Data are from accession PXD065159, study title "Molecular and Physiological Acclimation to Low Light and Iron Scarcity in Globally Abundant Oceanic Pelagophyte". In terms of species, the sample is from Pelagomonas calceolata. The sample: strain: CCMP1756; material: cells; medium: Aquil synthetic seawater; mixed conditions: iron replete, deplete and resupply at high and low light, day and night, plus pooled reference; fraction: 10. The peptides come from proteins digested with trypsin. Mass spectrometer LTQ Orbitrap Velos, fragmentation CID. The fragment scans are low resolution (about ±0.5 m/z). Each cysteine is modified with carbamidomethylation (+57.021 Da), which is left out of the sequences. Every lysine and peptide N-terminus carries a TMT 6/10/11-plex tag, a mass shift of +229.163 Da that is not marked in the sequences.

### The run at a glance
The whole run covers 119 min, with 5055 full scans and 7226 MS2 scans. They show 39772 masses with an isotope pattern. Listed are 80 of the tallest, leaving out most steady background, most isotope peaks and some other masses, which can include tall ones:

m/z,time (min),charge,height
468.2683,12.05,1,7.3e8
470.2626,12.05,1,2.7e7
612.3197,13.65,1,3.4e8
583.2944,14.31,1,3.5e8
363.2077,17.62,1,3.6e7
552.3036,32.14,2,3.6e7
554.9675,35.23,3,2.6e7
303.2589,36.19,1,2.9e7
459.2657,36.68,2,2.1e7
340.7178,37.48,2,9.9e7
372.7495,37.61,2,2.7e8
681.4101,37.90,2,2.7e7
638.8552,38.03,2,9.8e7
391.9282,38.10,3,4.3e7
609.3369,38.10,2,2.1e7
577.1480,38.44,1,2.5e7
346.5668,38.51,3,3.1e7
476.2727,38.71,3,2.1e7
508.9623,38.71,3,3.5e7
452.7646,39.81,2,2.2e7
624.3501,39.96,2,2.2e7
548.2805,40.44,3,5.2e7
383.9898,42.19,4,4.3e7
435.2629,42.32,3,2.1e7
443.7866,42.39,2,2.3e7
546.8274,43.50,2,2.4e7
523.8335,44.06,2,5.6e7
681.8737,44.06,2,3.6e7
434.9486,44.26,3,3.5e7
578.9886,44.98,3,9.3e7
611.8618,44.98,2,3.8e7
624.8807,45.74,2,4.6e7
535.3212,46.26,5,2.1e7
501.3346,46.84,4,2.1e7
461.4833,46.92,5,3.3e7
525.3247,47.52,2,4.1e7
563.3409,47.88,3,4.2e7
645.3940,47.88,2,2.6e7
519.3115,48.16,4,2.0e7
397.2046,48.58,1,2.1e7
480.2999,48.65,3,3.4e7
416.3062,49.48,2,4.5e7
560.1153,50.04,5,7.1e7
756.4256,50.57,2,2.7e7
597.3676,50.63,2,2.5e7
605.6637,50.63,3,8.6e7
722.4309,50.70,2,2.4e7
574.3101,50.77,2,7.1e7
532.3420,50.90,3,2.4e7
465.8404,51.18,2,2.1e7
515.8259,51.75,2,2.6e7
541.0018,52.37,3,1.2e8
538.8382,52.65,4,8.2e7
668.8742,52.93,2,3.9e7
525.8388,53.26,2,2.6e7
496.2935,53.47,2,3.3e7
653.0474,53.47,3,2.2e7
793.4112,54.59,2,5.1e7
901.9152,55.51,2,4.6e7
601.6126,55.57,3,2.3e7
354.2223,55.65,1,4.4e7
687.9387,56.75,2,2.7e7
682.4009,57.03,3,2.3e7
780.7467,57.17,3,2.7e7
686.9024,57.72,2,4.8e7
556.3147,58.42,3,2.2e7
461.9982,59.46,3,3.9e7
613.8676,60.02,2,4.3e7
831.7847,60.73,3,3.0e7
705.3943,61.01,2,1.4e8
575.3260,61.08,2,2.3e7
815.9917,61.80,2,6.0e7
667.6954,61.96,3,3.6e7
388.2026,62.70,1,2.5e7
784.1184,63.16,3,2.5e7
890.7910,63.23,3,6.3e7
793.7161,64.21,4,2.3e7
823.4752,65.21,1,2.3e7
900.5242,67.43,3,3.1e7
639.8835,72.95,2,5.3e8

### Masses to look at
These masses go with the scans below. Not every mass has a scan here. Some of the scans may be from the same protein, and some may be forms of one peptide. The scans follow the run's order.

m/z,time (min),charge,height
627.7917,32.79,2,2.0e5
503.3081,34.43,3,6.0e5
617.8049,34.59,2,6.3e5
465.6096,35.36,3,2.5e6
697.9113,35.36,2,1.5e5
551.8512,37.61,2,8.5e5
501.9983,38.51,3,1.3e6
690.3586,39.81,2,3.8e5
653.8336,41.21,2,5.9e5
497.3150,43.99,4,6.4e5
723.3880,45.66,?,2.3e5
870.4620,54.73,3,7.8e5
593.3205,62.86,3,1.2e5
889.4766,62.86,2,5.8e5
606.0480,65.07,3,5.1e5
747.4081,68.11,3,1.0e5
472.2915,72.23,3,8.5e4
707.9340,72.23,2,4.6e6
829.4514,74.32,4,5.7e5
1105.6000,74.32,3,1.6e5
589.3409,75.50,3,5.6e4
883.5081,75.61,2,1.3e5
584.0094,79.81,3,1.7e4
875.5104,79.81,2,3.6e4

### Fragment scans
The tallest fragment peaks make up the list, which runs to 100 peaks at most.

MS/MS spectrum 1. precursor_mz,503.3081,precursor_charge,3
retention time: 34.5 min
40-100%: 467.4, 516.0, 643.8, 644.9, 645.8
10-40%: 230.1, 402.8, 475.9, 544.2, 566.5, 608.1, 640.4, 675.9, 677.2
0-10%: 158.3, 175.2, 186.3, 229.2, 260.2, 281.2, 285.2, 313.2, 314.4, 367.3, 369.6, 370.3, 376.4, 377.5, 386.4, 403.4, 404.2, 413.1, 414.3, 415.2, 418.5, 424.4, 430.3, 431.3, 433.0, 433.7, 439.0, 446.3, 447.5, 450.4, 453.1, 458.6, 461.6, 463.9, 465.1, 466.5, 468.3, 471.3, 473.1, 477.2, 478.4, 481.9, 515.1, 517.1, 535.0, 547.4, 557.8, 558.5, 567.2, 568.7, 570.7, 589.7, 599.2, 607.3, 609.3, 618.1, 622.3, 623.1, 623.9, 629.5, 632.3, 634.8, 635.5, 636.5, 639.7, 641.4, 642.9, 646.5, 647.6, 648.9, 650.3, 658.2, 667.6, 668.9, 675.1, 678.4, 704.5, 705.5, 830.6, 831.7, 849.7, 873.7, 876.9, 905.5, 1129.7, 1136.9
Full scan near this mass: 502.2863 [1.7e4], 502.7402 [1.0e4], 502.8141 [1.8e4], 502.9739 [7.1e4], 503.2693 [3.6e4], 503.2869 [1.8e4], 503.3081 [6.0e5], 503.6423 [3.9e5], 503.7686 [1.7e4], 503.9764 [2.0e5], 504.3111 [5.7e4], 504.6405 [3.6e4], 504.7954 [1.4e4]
What each peak is: 376.4 is y(1), 377.5 is y(1) M+1, 402.8 is y(3)++, 458.6 is y(4)-H2O++ or y(4)-NH3++, 467.4 is y(4)++, 478.4 is b(2), 516.0 is y(5)++, 566.5 is y(6)++, 704.5 is b(4), 705.5 is b(4) M+1
Sequence: M[Oxidation]TPEAKK (99%)

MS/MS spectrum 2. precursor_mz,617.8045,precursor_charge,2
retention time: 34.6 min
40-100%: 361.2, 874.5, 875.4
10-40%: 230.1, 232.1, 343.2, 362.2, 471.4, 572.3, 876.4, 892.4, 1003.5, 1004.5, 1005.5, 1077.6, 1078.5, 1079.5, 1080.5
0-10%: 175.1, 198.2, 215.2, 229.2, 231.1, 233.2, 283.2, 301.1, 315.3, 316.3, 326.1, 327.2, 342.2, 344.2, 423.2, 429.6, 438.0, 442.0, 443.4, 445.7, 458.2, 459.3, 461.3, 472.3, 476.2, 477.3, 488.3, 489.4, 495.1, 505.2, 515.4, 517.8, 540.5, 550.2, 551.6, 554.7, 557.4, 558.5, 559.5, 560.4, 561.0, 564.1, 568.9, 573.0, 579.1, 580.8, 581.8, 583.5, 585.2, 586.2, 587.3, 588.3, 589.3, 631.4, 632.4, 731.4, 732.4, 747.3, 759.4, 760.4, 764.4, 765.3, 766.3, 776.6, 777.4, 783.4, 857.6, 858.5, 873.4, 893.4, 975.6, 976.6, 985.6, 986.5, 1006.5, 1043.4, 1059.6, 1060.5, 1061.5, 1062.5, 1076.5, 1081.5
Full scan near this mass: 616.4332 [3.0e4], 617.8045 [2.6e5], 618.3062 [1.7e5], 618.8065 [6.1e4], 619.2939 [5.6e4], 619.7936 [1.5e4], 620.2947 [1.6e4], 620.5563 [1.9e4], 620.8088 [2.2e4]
What each peak is: 175.1 is y(1), 232.1 is y(2), 315.3 is a(1), 343.2 is b(1) or y(3)-H2O, 361.2 is y(3), 362.2 is y(3) M+1, 443.4 is a(2), 458.2 is y(4)-H2O, 459.3 is y(4)-NH3, 471.4 is b(2), 472.3 is b(2) M+1, 476.2 is y(4), 586.2 is y(5)-H2O, 631.4 is b(3), 632.4 is b(3) M+1, 731.4 is a(4), 747.3 is y(6)-NH3, 759.4 is b(4), 760.4 is b(4) M+1, 764.4 is y(6), 765.3 is y(6) M+1, 874.5 is b(5), 875.4 is b(5) M+1, 892.4 is y(7), 893.4 is y(7) M+1, 986.5 is b(6)-NH3, 1003.5 is b(6), 1004.5 is b(6) M+1, 1043.4 is b(7)-NH3, 1060.5 is b(7), 1061.5 is b(7) M+1
Sequence: LQCQDEGR (99%)

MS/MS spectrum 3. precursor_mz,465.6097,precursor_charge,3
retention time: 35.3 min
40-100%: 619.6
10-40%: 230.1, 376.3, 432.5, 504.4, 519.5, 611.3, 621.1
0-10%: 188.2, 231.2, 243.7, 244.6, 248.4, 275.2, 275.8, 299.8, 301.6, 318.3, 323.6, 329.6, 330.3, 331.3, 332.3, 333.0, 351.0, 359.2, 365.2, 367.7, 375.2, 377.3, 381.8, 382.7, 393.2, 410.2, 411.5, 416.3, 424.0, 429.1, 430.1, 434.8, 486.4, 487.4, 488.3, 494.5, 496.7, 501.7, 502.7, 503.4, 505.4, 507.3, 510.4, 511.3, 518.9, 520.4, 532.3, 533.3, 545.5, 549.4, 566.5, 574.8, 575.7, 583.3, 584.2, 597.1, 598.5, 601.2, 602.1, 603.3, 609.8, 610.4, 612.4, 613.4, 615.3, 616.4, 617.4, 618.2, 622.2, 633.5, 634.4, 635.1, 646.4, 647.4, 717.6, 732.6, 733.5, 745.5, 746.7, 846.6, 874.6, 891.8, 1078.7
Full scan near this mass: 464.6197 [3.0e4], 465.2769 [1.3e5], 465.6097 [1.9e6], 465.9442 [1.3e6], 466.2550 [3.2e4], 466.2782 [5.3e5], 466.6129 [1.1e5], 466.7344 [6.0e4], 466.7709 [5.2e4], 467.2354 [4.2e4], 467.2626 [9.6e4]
What each peak is: 275.2 is b(2)++, 332.3 is b(3)++, 376.3 is y(1), 377.3 is y(1) M+1, 381.8 is b(4)++, 486.4 is y(2)-H2O, 487.4 is y(2)-NH3, 488.3 is y(2)-NH3 M+1, 504.4 is y(2), 505.4 is y(2) M+1, 510.4 is b(6)++, 532.3 is b(2)-NH3, 633.5 is y(3), 634.4 is y(3) M+1, 646.4 is b(3)-NH3, 647.4 is b(3)-NH3 M+1, 732.6 is y(4), 733.5 is y(4) M+1
Sequence: YRNVEQK (99%)

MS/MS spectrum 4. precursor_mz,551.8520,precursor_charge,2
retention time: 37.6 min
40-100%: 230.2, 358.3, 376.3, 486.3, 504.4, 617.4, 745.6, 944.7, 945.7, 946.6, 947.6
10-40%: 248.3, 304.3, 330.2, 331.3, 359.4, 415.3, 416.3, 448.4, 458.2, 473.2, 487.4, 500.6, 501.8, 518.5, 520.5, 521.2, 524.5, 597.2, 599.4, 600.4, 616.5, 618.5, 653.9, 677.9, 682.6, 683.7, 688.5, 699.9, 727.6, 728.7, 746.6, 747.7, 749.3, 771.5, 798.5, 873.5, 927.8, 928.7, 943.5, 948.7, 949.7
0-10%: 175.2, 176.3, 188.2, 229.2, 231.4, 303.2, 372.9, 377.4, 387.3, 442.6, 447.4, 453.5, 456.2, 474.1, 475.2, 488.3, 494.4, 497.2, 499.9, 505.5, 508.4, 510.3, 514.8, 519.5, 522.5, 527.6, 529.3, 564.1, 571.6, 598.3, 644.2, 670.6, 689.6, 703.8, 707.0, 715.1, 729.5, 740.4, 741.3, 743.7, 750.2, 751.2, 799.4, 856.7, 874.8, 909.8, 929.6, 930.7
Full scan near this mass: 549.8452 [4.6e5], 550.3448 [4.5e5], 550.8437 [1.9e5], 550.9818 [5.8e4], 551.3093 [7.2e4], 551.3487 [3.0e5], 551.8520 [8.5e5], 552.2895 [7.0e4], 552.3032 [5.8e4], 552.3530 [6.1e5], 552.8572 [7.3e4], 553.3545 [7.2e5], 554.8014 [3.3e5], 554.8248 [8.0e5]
What each peak is: 330.2 is a(2), 358.3 is b(2), 359.4 is b(2) M+1, 376.3 is y(1), 377.4 is y(1) M+1, 387.3 is a(3), 415.3 is b(3), 486.3 is b(4), 504.4 is y(2), 505.5 is y(2) M+1, 599.4 is b(5) or y(3)-H2O, 617.4 is y(3), 618.5 is y(3) M+1, 688.5 is y(4), 689.6 is y(4) M+1, 745.6 is y(5), 746.6 is y(5) M+1
Sequence: GAGALQK (95%)

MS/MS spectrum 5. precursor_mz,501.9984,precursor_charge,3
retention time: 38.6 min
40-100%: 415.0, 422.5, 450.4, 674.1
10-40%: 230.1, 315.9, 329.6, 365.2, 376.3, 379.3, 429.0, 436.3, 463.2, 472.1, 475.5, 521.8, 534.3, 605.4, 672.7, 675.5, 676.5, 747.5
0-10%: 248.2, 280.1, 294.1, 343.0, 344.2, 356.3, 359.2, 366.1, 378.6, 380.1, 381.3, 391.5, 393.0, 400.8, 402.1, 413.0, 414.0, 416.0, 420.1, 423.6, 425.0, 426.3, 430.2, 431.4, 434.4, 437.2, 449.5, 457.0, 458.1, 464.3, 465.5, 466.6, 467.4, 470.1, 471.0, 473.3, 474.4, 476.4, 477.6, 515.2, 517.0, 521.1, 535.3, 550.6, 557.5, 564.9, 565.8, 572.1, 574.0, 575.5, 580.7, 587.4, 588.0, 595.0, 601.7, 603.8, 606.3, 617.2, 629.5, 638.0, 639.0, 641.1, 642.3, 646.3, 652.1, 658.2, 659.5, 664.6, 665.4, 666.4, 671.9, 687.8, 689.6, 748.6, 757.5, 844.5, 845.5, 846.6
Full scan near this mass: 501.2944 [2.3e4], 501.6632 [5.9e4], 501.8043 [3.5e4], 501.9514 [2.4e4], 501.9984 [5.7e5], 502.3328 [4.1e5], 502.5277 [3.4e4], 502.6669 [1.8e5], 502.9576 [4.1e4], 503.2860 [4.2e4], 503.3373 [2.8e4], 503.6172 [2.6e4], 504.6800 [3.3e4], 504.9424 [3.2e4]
What each peak is: 365.2 is y(6)-H2O++, 376.3 is y(1), 379.3 is b(3)++, 415.0 is b(4)++, 450.4 is b(5)++, 463.2 is y(2), 464.3 is y(2) M+1, 521.8 is b(7)++, 534.3 is y(3), 535.3 is y(3) M+1, 605.4 is y(4), 606.3 is y(4) M+1, 747.5 is y(6), 748.6 is y(6) M+1, 757.5 is b(3)
Sequence: KAVAAAASK (99%)

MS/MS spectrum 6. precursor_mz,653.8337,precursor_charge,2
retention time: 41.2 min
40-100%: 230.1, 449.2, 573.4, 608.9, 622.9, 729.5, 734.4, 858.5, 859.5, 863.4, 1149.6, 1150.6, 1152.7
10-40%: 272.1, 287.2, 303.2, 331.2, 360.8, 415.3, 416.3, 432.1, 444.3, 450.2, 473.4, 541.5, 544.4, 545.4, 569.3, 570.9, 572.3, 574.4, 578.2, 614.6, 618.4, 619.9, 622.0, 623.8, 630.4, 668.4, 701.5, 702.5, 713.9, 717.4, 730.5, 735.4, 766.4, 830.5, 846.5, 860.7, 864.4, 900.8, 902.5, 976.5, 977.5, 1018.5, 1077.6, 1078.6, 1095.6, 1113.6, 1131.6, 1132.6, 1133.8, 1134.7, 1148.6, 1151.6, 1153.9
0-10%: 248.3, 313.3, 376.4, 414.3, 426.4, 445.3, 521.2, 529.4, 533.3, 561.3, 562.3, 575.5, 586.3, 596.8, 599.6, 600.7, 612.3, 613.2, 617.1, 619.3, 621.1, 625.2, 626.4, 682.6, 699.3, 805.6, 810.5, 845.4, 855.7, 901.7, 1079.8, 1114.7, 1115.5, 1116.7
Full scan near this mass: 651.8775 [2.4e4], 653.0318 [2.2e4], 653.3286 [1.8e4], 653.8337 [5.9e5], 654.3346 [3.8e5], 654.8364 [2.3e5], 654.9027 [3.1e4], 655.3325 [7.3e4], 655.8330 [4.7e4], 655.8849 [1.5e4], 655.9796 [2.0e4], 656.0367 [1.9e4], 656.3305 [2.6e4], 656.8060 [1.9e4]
What each peak is: 303.2 is a(1), 331.2 is b(1), 444.3 is b(2), 445.3 is b(2) M+1, 449.2 is y(3), 450.2 is y(3) M+1, 545.4 is a(3), 573.4 is b(3), 574.4 is b(3) M+1, 578.2 is y(4), 630.4 is b(4), 717.4 is y(6)-NH3, 729.5 is b(5), 730.5 is b(5) M+1, 734.4 is y(6), 735.4 is y(6) M+1, 858.5 is b(6), 859.5 is b(6) M+1, 863.4 is y(7), 864.4 is y(7) M+1, 976.5 is y(8), 977.5 is y(8) M+1, 1018.5 is b(7), 1132.6 is b(8)
Sequence: TIEGVECNR (99%)

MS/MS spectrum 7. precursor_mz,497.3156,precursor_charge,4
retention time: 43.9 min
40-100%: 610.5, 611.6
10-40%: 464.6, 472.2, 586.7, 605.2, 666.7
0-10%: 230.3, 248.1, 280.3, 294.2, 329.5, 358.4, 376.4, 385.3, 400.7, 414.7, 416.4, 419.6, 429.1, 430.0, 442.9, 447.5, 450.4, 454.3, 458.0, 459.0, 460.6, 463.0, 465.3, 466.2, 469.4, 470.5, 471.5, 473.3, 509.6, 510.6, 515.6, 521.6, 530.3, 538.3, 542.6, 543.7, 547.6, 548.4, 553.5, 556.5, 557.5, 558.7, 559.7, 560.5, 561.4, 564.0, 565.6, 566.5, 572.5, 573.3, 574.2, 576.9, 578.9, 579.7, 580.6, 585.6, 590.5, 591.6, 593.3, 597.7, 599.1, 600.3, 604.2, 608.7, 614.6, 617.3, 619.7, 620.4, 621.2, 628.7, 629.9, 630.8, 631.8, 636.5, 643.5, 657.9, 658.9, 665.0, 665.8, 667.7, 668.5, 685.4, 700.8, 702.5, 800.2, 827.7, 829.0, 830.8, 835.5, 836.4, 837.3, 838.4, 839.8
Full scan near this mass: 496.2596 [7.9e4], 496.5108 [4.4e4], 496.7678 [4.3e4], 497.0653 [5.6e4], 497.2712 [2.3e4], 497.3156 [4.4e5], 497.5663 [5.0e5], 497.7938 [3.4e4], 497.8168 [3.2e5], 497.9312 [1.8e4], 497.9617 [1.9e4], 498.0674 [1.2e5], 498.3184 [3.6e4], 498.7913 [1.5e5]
What each peak is: 464.6 is b(5)++, 472.2 is b(7)+++, 573.3 is y(5), 574.2 is y(5) M+1
Sequence: KAGLVKEINNGR (99%)

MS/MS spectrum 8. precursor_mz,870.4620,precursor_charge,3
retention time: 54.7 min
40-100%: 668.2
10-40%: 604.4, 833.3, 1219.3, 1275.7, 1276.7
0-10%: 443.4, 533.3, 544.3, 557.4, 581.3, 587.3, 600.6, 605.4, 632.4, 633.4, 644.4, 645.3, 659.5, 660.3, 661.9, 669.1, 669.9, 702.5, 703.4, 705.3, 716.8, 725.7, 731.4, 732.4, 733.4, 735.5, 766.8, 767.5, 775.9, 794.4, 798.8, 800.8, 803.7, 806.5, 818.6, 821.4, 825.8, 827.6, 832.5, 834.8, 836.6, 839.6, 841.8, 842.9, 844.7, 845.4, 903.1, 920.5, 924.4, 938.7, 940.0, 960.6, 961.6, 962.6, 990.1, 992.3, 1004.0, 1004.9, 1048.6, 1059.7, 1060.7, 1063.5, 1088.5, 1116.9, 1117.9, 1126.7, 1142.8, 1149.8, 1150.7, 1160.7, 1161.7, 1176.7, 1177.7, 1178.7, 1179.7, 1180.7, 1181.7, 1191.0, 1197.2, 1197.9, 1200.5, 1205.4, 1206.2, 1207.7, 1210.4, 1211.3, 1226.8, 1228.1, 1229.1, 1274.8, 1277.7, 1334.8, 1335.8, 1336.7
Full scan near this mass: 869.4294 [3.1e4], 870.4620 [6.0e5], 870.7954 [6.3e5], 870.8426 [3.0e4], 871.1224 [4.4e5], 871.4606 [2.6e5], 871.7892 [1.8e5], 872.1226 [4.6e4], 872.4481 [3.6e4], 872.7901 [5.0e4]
What each peak is: 533.3 is b(3), 604.4 is y(6), 605.4 is y(6) M+1, 632.4 is b(4), 633.4 is b(4) M+1, 668.2 is y(11)++, 703.4 is a(5), 731.4 is b(5), 732.4 is b(5) M+1, 735.5 is y(7), 775.9 is y(13)++, 806.5 is y(8), 832.5 is b(6), 960.6 is b(7), 961.6 is b(7) M+1, 1004.0 is b(15)++, 1059.7 is b(8), 1060.7 is b(8) M+1, 1160.7 is b(9), 1161.7 is b(9) M+1, 1275.7 is b(10), 1276.7 is b(10) M+1, 1334.8 is y(11), 1335.8 is y(11) M+1
Sequence: ESSVVTQVTN[Deamidated]GKNAMPAFGGR (98%)

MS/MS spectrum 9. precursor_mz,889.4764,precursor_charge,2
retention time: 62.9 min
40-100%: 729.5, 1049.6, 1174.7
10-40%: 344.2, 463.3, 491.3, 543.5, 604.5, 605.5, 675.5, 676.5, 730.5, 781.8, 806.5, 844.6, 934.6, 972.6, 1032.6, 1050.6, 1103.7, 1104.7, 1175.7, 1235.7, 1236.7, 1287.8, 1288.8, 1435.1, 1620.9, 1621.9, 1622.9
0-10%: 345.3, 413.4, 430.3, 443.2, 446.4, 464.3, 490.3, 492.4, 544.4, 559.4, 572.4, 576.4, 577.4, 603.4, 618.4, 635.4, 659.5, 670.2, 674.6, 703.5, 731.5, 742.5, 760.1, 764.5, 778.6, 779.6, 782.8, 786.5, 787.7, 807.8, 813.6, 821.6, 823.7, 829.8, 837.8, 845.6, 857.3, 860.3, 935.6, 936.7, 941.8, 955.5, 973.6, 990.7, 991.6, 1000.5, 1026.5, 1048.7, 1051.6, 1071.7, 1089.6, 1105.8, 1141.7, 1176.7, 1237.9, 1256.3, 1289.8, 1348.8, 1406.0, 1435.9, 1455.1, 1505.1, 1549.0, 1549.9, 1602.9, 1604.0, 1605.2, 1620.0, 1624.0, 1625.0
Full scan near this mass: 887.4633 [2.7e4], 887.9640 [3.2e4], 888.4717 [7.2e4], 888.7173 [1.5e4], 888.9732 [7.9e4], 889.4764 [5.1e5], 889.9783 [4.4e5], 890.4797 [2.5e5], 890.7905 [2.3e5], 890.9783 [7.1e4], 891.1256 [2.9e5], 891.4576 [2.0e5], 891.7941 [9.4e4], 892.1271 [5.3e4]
What each peak is: 344.2 is b(1), 413.4 is y(4)-NH3, 430.3 is y(4), 463.3 is a(2), 491.3 is b(2), 492.4 is b(2) M+1, 543.5 is y(5), 544.4 is y(5) M+1, 576.4 is a(3), 604.5 is b(3), 605.5 is b(3) M+1, 675.5 is b(4), 676.5 is b(4) M+1, 729.5 is y(7), 730.5 is y(7) M+1, 778.6 is a(5), 806.5 is b(5), 844.6 is y(8), 845.6 is y(8) M+1, 934.6 is b(6), 935.6 is b(6) M+1, 972.6 is y(9), 973.6 is y(9) M+1, 1032.6 is b(7)-NH3, 1049.6 is b(7), 1050.6 is b(7) M+1, 1089.6 is b(8)-NH3, 1103.7 is y(10), 1104.7 is y(10) M+1, 1174.7 is y(11), 1175.7 is y(11) M+1, 1235.7 is b(9), 1236.7 is b(9) M+1, 1287.8 is y(12), 1288.8 is y(12) M+1, 1348.8 is b(10), 1604.0 is b(13)
Sequence: NFIAMQDGEIGVVR (99%)

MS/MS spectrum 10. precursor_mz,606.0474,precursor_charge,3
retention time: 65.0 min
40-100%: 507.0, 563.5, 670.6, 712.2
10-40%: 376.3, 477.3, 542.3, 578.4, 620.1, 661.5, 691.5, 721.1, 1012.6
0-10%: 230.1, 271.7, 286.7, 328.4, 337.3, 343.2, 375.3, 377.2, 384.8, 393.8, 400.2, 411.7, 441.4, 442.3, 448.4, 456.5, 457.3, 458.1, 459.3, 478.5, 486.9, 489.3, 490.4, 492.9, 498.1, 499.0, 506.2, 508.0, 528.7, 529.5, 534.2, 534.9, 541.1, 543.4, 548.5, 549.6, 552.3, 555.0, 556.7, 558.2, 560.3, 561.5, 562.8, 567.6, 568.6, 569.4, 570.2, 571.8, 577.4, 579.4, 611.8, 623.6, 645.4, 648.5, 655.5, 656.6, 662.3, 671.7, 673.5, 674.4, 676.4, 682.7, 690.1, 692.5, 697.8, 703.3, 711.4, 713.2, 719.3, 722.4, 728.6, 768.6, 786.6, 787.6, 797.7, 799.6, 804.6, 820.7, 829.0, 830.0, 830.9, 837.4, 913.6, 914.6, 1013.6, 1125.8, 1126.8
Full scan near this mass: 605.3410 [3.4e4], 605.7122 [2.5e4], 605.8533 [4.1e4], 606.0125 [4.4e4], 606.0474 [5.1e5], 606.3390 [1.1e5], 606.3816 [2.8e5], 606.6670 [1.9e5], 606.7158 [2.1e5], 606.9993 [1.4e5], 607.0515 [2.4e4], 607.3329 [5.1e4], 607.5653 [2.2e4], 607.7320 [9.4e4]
What each peak is: 376.3 is y(1), 377.2 is y(1) M+1, 456.5 is b(2), 457.3 is b(7)++, 477.3 is y(2), 478.5 is y(2) M+1, 507.0 is b(8)++, 563.5 is b(9)++, 578.4 is y(3), 579.4 is y(3) M+1, 620.1 is b(10)++, 661.5 is b(11)-H2O++, 670.6 is b(11)++, 673.5 is y(4)-H2O, 674.4 is y(4)-H2O M+1, 691.5 is y(4), 692.5 is y(4) M+1, 711.4 is b(5)-NH3, 712.2 is b(12)-H2O++, 721.1 is b(12)++, 786.6 is y(5)-H2O, 799.6 is b(6), 804.6 is y(5), 913.6 is b(7), 914.6 is b(7) M+1, 1012.6 is b(8), 1013.6 is b(8) M+1, 1125.8 is b(9), 1126.8 is b(9) M+1
Sequence: ILQSGANVILTTK (99%)

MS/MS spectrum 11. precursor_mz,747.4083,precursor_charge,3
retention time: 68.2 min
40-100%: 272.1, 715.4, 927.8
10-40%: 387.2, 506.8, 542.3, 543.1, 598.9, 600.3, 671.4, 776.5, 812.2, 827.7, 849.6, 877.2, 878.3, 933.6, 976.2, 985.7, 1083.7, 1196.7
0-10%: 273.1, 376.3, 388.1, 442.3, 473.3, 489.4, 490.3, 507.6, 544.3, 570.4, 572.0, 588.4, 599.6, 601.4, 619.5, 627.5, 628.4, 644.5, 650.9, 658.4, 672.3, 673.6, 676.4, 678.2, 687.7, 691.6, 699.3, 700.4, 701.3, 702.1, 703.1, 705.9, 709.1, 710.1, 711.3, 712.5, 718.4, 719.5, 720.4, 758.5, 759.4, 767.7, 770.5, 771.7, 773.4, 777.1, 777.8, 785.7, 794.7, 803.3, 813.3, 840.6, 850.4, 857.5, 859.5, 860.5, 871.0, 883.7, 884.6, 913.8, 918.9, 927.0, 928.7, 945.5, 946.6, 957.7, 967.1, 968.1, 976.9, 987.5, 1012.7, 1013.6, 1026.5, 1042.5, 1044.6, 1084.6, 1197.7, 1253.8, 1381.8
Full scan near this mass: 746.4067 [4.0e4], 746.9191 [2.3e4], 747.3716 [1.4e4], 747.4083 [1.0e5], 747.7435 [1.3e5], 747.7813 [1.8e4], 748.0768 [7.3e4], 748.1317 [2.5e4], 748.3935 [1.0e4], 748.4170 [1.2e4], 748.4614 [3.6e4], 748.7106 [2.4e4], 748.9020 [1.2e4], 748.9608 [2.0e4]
What each peak is: 272.1 is y(2), 387.2 is y(3), 388.1 is y(3) M+1, 506.8 is b(7)++, 542.3 is a(3), 570.4 is b(3), 598.9 is b(9)++, 600.3 is y(6), 601.4 is y(6) M+1, 627.5 is b(10)++, 671.4 is y(7), 672.3 is y(7) M+1, 770.5 is b(5), 776.5 is b(13)-H2O++, 812.2 is b(14)-H2O++, 849.6 is b(15)++, 859.5 is y(9), 860.5 is y(9) M+1, 878.3 is b(16)++, 883.7 is b(6), 884.6 is b(6) M+1, 927.8 is b(17)++, 976.2 is b(18)-H2O++, 987.5 is y(10), 1012.7 is b(7), 1013.6 is b(7) M+1, 1044.6 is y(11), 1083.7 is b(8), 1084.6 is b(8) M+1, 1196.7 is b(9), 1197.7 is b(9) M+1, 1253.8 is b(10), 1381.8 is b(11)
Sequence: LQVEALEALGQTSAGGVDPR (99%)

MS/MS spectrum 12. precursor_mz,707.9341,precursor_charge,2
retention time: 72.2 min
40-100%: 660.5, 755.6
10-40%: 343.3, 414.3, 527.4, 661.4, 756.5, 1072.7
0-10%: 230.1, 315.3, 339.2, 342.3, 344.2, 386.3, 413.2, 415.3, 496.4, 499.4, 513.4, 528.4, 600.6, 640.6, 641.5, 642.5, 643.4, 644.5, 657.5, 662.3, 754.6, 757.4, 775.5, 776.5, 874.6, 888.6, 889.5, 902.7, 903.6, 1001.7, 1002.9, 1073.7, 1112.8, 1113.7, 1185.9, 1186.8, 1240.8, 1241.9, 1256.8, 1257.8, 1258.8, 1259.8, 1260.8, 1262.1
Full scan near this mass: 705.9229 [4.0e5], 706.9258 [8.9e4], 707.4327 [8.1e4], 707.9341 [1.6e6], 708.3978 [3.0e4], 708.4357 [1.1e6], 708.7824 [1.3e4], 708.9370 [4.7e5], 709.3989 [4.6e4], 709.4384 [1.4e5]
What each peak is: 315.3 is a(1), 343.3 is b(1), 414.3 is b(2), 415.3 is b(2) M+1, 513.4 is y(4), 527.4 is b(3), 528.4 is b(3) M+1, 640.6 is b(4), 641.5 is b(4) M+1, 642.5 is y(5)-H2O, 643.4 is y(5)-NH3, 644.5 is y(5)-NH3 M+1, 660.5 is y(5), 661.4 is y(5) M+1, 755.6 is b(5), 756.5 is b(5) M+1, 775.5 is y(6), 776.5 is y(6) M+1, 888.6 is y(7), 889.5 is y(7) M+1, 902.7 is b(6), 903.6 is b(6) M+1, 1001.7 is y(8), 1072.7 is y(9), 1073.7 is y(9) M+1, 1112.8 is b(8), 1113.7 is b(8) M+1, 1240.8 is b(9), 1241.9 is b(9) M+1
Sequence: IALLDFPLQR (99%)

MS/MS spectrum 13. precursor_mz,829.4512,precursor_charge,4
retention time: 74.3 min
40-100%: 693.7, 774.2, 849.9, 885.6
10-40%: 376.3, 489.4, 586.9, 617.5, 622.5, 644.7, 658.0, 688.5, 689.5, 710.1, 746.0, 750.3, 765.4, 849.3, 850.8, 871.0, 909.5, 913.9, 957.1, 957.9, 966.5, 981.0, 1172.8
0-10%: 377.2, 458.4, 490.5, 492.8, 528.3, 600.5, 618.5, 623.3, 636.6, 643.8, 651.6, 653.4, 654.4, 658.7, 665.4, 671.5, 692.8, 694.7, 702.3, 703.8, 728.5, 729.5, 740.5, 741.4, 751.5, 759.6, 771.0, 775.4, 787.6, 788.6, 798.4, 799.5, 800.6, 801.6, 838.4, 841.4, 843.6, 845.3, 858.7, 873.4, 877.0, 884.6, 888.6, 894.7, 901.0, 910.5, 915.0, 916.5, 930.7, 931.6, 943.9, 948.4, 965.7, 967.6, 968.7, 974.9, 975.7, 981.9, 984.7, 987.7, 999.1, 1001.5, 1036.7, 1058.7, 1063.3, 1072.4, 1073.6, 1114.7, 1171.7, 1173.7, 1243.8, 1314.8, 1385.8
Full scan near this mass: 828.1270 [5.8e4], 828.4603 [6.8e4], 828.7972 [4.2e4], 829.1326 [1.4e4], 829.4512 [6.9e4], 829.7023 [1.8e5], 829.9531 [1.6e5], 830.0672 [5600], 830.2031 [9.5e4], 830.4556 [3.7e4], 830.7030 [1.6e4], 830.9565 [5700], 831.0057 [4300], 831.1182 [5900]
What each peak is: 376.3 is y(1), 377.2 is y(1) M+1, 489.4 is y(2), 490.5 is y(2) M+1, 586.9 is y(10)++ or b(10)++, 617.5 is y(3), 618.5 is y(3) M+1, 622.5 is b(11)++, 658.0 is b(12)++, 671.5 is y(4)-NH3, 688.5 is y(4), 689.5 is y(4) M+1, 693.7 is b(13)++, 729.5 is b(5), 750.3 is b(14)++, 774.2 is y(14)++, 787.6 is y(5), 845.3 is y(16)++, 849.9 is b(16)++, 858.7 is y(6), 909.5 is y(17)++, 913.9 is b(18)++, 965.7 is y(18)++, 987.7 is y(7), 1036.7 is y(20)++, 1058.7 is y(8), 1063.3 is b(21)-H2O++ or y(21)-H2O++, 1172.8 is y(10), 1173.7 is y(10) M+1, 1243.8 is b(11), 1314.8 is b(12)
Sequence: ATVVEDASAVAAALQAAGSTEGGAEAVAQLK (99%)

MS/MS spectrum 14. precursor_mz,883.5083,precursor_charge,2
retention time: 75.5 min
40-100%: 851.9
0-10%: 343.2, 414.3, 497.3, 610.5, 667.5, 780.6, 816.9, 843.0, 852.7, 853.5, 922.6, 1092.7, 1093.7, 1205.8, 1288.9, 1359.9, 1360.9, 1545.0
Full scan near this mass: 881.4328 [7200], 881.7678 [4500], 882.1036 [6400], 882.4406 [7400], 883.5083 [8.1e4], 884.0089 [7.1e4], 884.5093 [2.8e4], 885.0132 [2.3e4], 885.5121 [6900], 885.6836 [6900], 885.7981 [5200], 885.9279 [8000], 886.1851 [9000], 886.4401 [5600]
What each peak is: 1092.7 is y(10), 1093.7 is y(10) M+1
Sequence: LAM[Oxidation]LGIFSLISEAR (90%)

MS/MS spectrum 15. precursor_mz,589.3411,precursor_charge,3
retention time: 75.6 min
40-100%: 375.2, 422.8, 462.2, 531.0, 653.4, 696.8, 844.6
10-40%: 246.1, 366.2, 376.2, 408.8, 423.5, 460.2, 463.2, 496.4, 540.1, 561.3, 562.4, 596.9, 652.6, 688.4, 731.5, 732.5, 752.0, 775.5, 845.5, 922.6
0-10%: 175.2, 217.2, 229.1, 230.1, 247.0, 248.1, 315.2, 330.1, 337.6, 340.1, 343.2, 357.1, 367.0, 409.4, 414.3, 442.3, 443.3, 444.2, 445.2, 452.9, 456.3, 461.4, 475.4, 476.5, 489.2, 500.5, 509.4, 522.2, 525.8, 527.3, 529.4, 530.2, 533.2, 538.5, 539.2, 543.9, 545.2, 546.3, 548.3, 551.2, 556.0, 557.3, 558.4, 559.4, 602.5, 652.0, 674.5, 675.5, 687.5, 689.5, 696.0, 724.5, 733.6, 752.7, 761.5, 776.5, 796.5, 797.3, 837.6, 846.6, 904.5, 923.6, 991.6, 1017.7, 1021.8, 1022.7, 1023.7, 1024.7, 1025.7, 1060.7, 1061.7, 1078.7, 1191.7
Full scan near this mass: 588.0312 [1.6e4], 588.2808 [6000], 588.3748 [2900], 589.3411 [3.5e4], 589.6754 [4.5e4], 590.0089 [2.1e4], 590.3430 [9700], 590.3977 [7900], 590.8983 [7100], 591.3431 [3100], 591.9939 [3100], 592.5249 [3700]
What each peak is: 175.2 is y(1), 229.1 is y(2)-NH3, 246.1 is y(2), 343.2 is b(1), 366.2 is b(5)++, 375.2 is y(3), 376.2 is y(3) M+1, 414.3 is b(2), 422.8 is b(6)++, 462.2 is y(4), 463.2 is y(4) M+1, 496.4 is b(7)++, 531.0 is b(8)-H2O++, 540.1 is b(8)++, 557.3 is y(5)-H2O, 561.3 is b(3), 674.5 is b(4), 675.5 is b(4) M+1, 688.4 is y(6), 689.5 is y(6) M+1, 696.8 is b(11)++, 731.5 is b(5), 732.5 is b(5) M+1, 752.0 is b(12)-H2O++, 775.5 is y(7), 776.5 is y(7) M+1, 844.6 is b(6), 845.5 is b(6) M+1, 904.5 is y(8)-H2O, 922.6 is y(8), 923.6 is y(8) M+1, 991.6 is b(7), 1060.7 is b(8)-H2O, 1061.7 is b(8)-H2O M+1, 1078.7 is b(8), 1191.7 is b(9)
Sequence: LAM[Oxidation]LGIFSLISEAR (99%)

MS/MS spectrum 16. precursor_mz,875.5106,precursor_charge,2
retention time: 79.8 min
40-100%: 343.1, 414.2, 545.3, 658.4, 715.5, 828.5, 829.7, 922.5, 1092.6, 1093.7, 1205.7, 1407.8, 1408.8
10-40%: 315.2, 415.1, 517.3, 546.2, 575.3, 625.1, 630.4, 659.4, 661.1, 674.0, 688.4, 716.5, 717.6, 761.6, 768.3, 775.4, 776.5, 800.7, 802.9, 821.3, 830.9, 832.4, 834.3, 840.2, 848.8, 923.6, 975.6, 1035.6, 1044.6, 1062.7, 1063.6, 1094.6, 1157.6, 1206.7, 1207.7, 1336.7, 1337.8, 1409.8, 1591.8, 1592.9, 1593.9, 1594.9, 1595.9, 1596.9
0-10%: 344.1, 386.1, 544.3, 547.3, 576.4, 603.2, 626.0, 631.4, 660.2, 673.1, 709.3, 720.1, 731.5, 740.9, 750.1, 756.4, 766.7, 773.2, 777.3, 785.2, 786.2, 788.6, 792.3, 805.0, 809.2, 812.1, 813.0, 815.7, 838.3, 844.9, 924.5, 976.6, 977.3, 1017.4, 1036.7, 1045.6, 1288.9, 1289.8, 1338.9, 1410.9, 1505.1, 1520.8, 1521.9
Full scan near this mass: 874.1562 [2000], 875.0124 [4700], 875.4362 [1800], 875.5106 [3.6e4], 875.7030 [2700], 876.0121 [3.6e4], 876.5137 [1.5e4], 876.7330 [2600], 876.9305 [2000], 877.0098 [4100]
Relative to scan 15, this peptide measures about 15.99 Da lighter. Recurring here: that scan's b(1), b(2), y(6), y(7) and y(8). Moved by the same mass: that scan's b(3) to 545.3, b(4) to 658.4, b(5) to 715.5, b(6) to 828.5, b(7) to 975.6.
What each peak is: 315.2 is a(1), 343.1 is b(1), 414.2 is b(2), 415.1 is b(2) M+1, 517.3 is a(3), 545.3 is b(3), 546.2 is b(3) M+1, 575.3 is y(5), 603.2 is y(11)++, 630.4 is a(4), 658.4 is b(4), 659.4 is b(4) M+1, 688.4 is y(6), 715.5 is b(5), 716.5 is b(5) M+1, 775.4 is y(7), 776.5 is y(7) M+1, 828.5 is b(6), 922.5 is y(8), 923.6 is y(8) M+1, 975.6 is b(7), 976.6 is b(7) M+1, 1035.6 is y(9), 1036.7 is y(9) M+1, 1044.6 is b(8)-H2O, 1045.6 is b(8)-H2O M+1, 1062.7 is b(8), 1092.6 is y(10), 1093.7 is y(10) M+1, 1157.6 is b(9)-H2O, 1205.7 is y(11), 1206.7 is y(11) M+1, 1288.9 is b(10), 1289.8 is b(10) M+1, 1336.7 is y(12), 1337.8 is y(12) M+1, 1407.8 is y(13), 1408.8 is y(13) M+1
Sequence: LAMLGIFSLISEAR (99%)

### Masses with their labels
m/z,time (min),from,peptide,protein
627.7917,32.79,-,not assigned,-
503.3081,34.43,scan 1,M[Oxidation]TPEAKK,Uncharacterized protein (A0A8J2SPX6)
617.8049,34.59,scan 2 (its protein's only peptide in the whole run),LQCQDEGR,Uncharacterized protein (A0A8J2SPW9) (rests on one peptide)
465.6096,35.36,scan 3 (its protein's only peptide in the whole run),YRNVEQK,Uncharacterized protein (A0A7S3ZVC8) (rests on one peptide)
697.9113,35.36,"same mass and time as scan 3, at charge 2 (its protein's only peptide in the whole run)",YRNVEQK,Uncharacterized protein (A0A7S3ZVC8) (rests on one peptide)
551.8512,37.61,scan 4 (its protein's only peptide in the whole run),GAGALQK,Endonuclease/exonuclease/phosphatase domain-containing protein (A0A7S3ZJV6) (rests on one peptide)
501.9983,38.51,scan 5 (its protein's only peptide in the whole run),KAVAAAASK,Uncharacterized protein (A0A8J2WRN2) (rests on one peptide)
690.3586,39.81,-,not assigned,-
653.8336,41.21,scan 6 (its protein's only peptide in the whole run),TIEGVECNR,Ion transport domain-containing protein (A0A7S4EDU5) (rests on one peptide)
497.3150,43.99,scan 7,KAGLVKEINNGR,Uncharacterized protein (A0A8J2SPX6)
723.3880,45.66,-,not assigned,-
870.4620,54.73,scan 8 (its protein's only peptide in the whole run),ESSVVTQVTN[Deamidated]GKNAMPAFGGR,Cytochrome c-553 (A0A7S3ZWI2) (rests on one peptide)
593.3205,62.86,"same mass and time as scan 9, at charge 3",NFIAMQDGEIGVVR,Glutamine--fructose-6-phosphate aminotransferase [isomerizing] (A0A7S3ZVU9)
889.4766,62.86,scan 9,NFIAMQDGEIGVVR,Glutamine--fructose-6-phosphate aminotransferase [isomerizing] (A0A7S3ZVU9)
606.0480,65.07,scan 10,ILQSGANVILTTK,T-complex protein 1 subunit alpha (A0A8J2X4R9)
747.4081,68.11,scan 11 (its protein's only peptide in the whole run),LQVEALEALGQTSAGGVDPR,Cyclic nucleotide-binding domain-containing protein (A0A8J2T3B7) (rests on one peptide)
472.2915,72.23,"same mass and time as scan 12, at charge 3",IALLDFPLQR,T-complex protein 1 subunit alpha (A0A8J2X4R9)
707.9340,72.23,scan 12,IALLDFPLQR,T-complex protein 1 subunit alpha (A0A8J2X4R9)
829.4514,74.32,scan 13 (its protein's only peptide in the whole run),ATVVEDASAVAAALQAAGSTEGGAEAVAQLK,Uncharacterized protein (A0A8J2SEN4) (rests on one peptide)
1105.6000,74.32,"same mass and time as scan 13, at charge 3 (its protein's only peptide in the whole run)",ATVVEDASAVAAALQAAGSTEGGAEAVAQLK,Uncharacterized protein (A0A8J2SEN4) (rests on one peptide)
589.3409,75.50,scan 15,LAM[Oxidation]LGIFSLISEAR,Uncharacterized protein (A0A8J2SPX6)
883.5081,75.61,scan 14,LAM[Oxidation]LGIFSLISEAR,Uncharacterized protein (A0A8J2SPX6)
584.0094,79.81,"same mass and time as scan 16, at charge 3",LAMLGIFSLISEAR,Uncharacterized protein (A0A8J2SPX6)
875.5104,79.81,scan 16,LAMLGIFSLISEAR,Uncharacterized protein (A0A8J2SPX6)

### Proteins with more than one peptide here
- Scans 1, 7, 14, 15 and 16: 3 peptides of Uncharacterized protein (PECAL_3P15780, A0A8J2SPX6). These scans cover residues 239-270 of its 301 residues.
- Scans 10 and 12: 2 peptides of T-complex protein 1 subunit alpha (PECAL_6P09820, A0A8J2X4R9). These scans cover residues 233-242 and 277-289 of its 538 residues.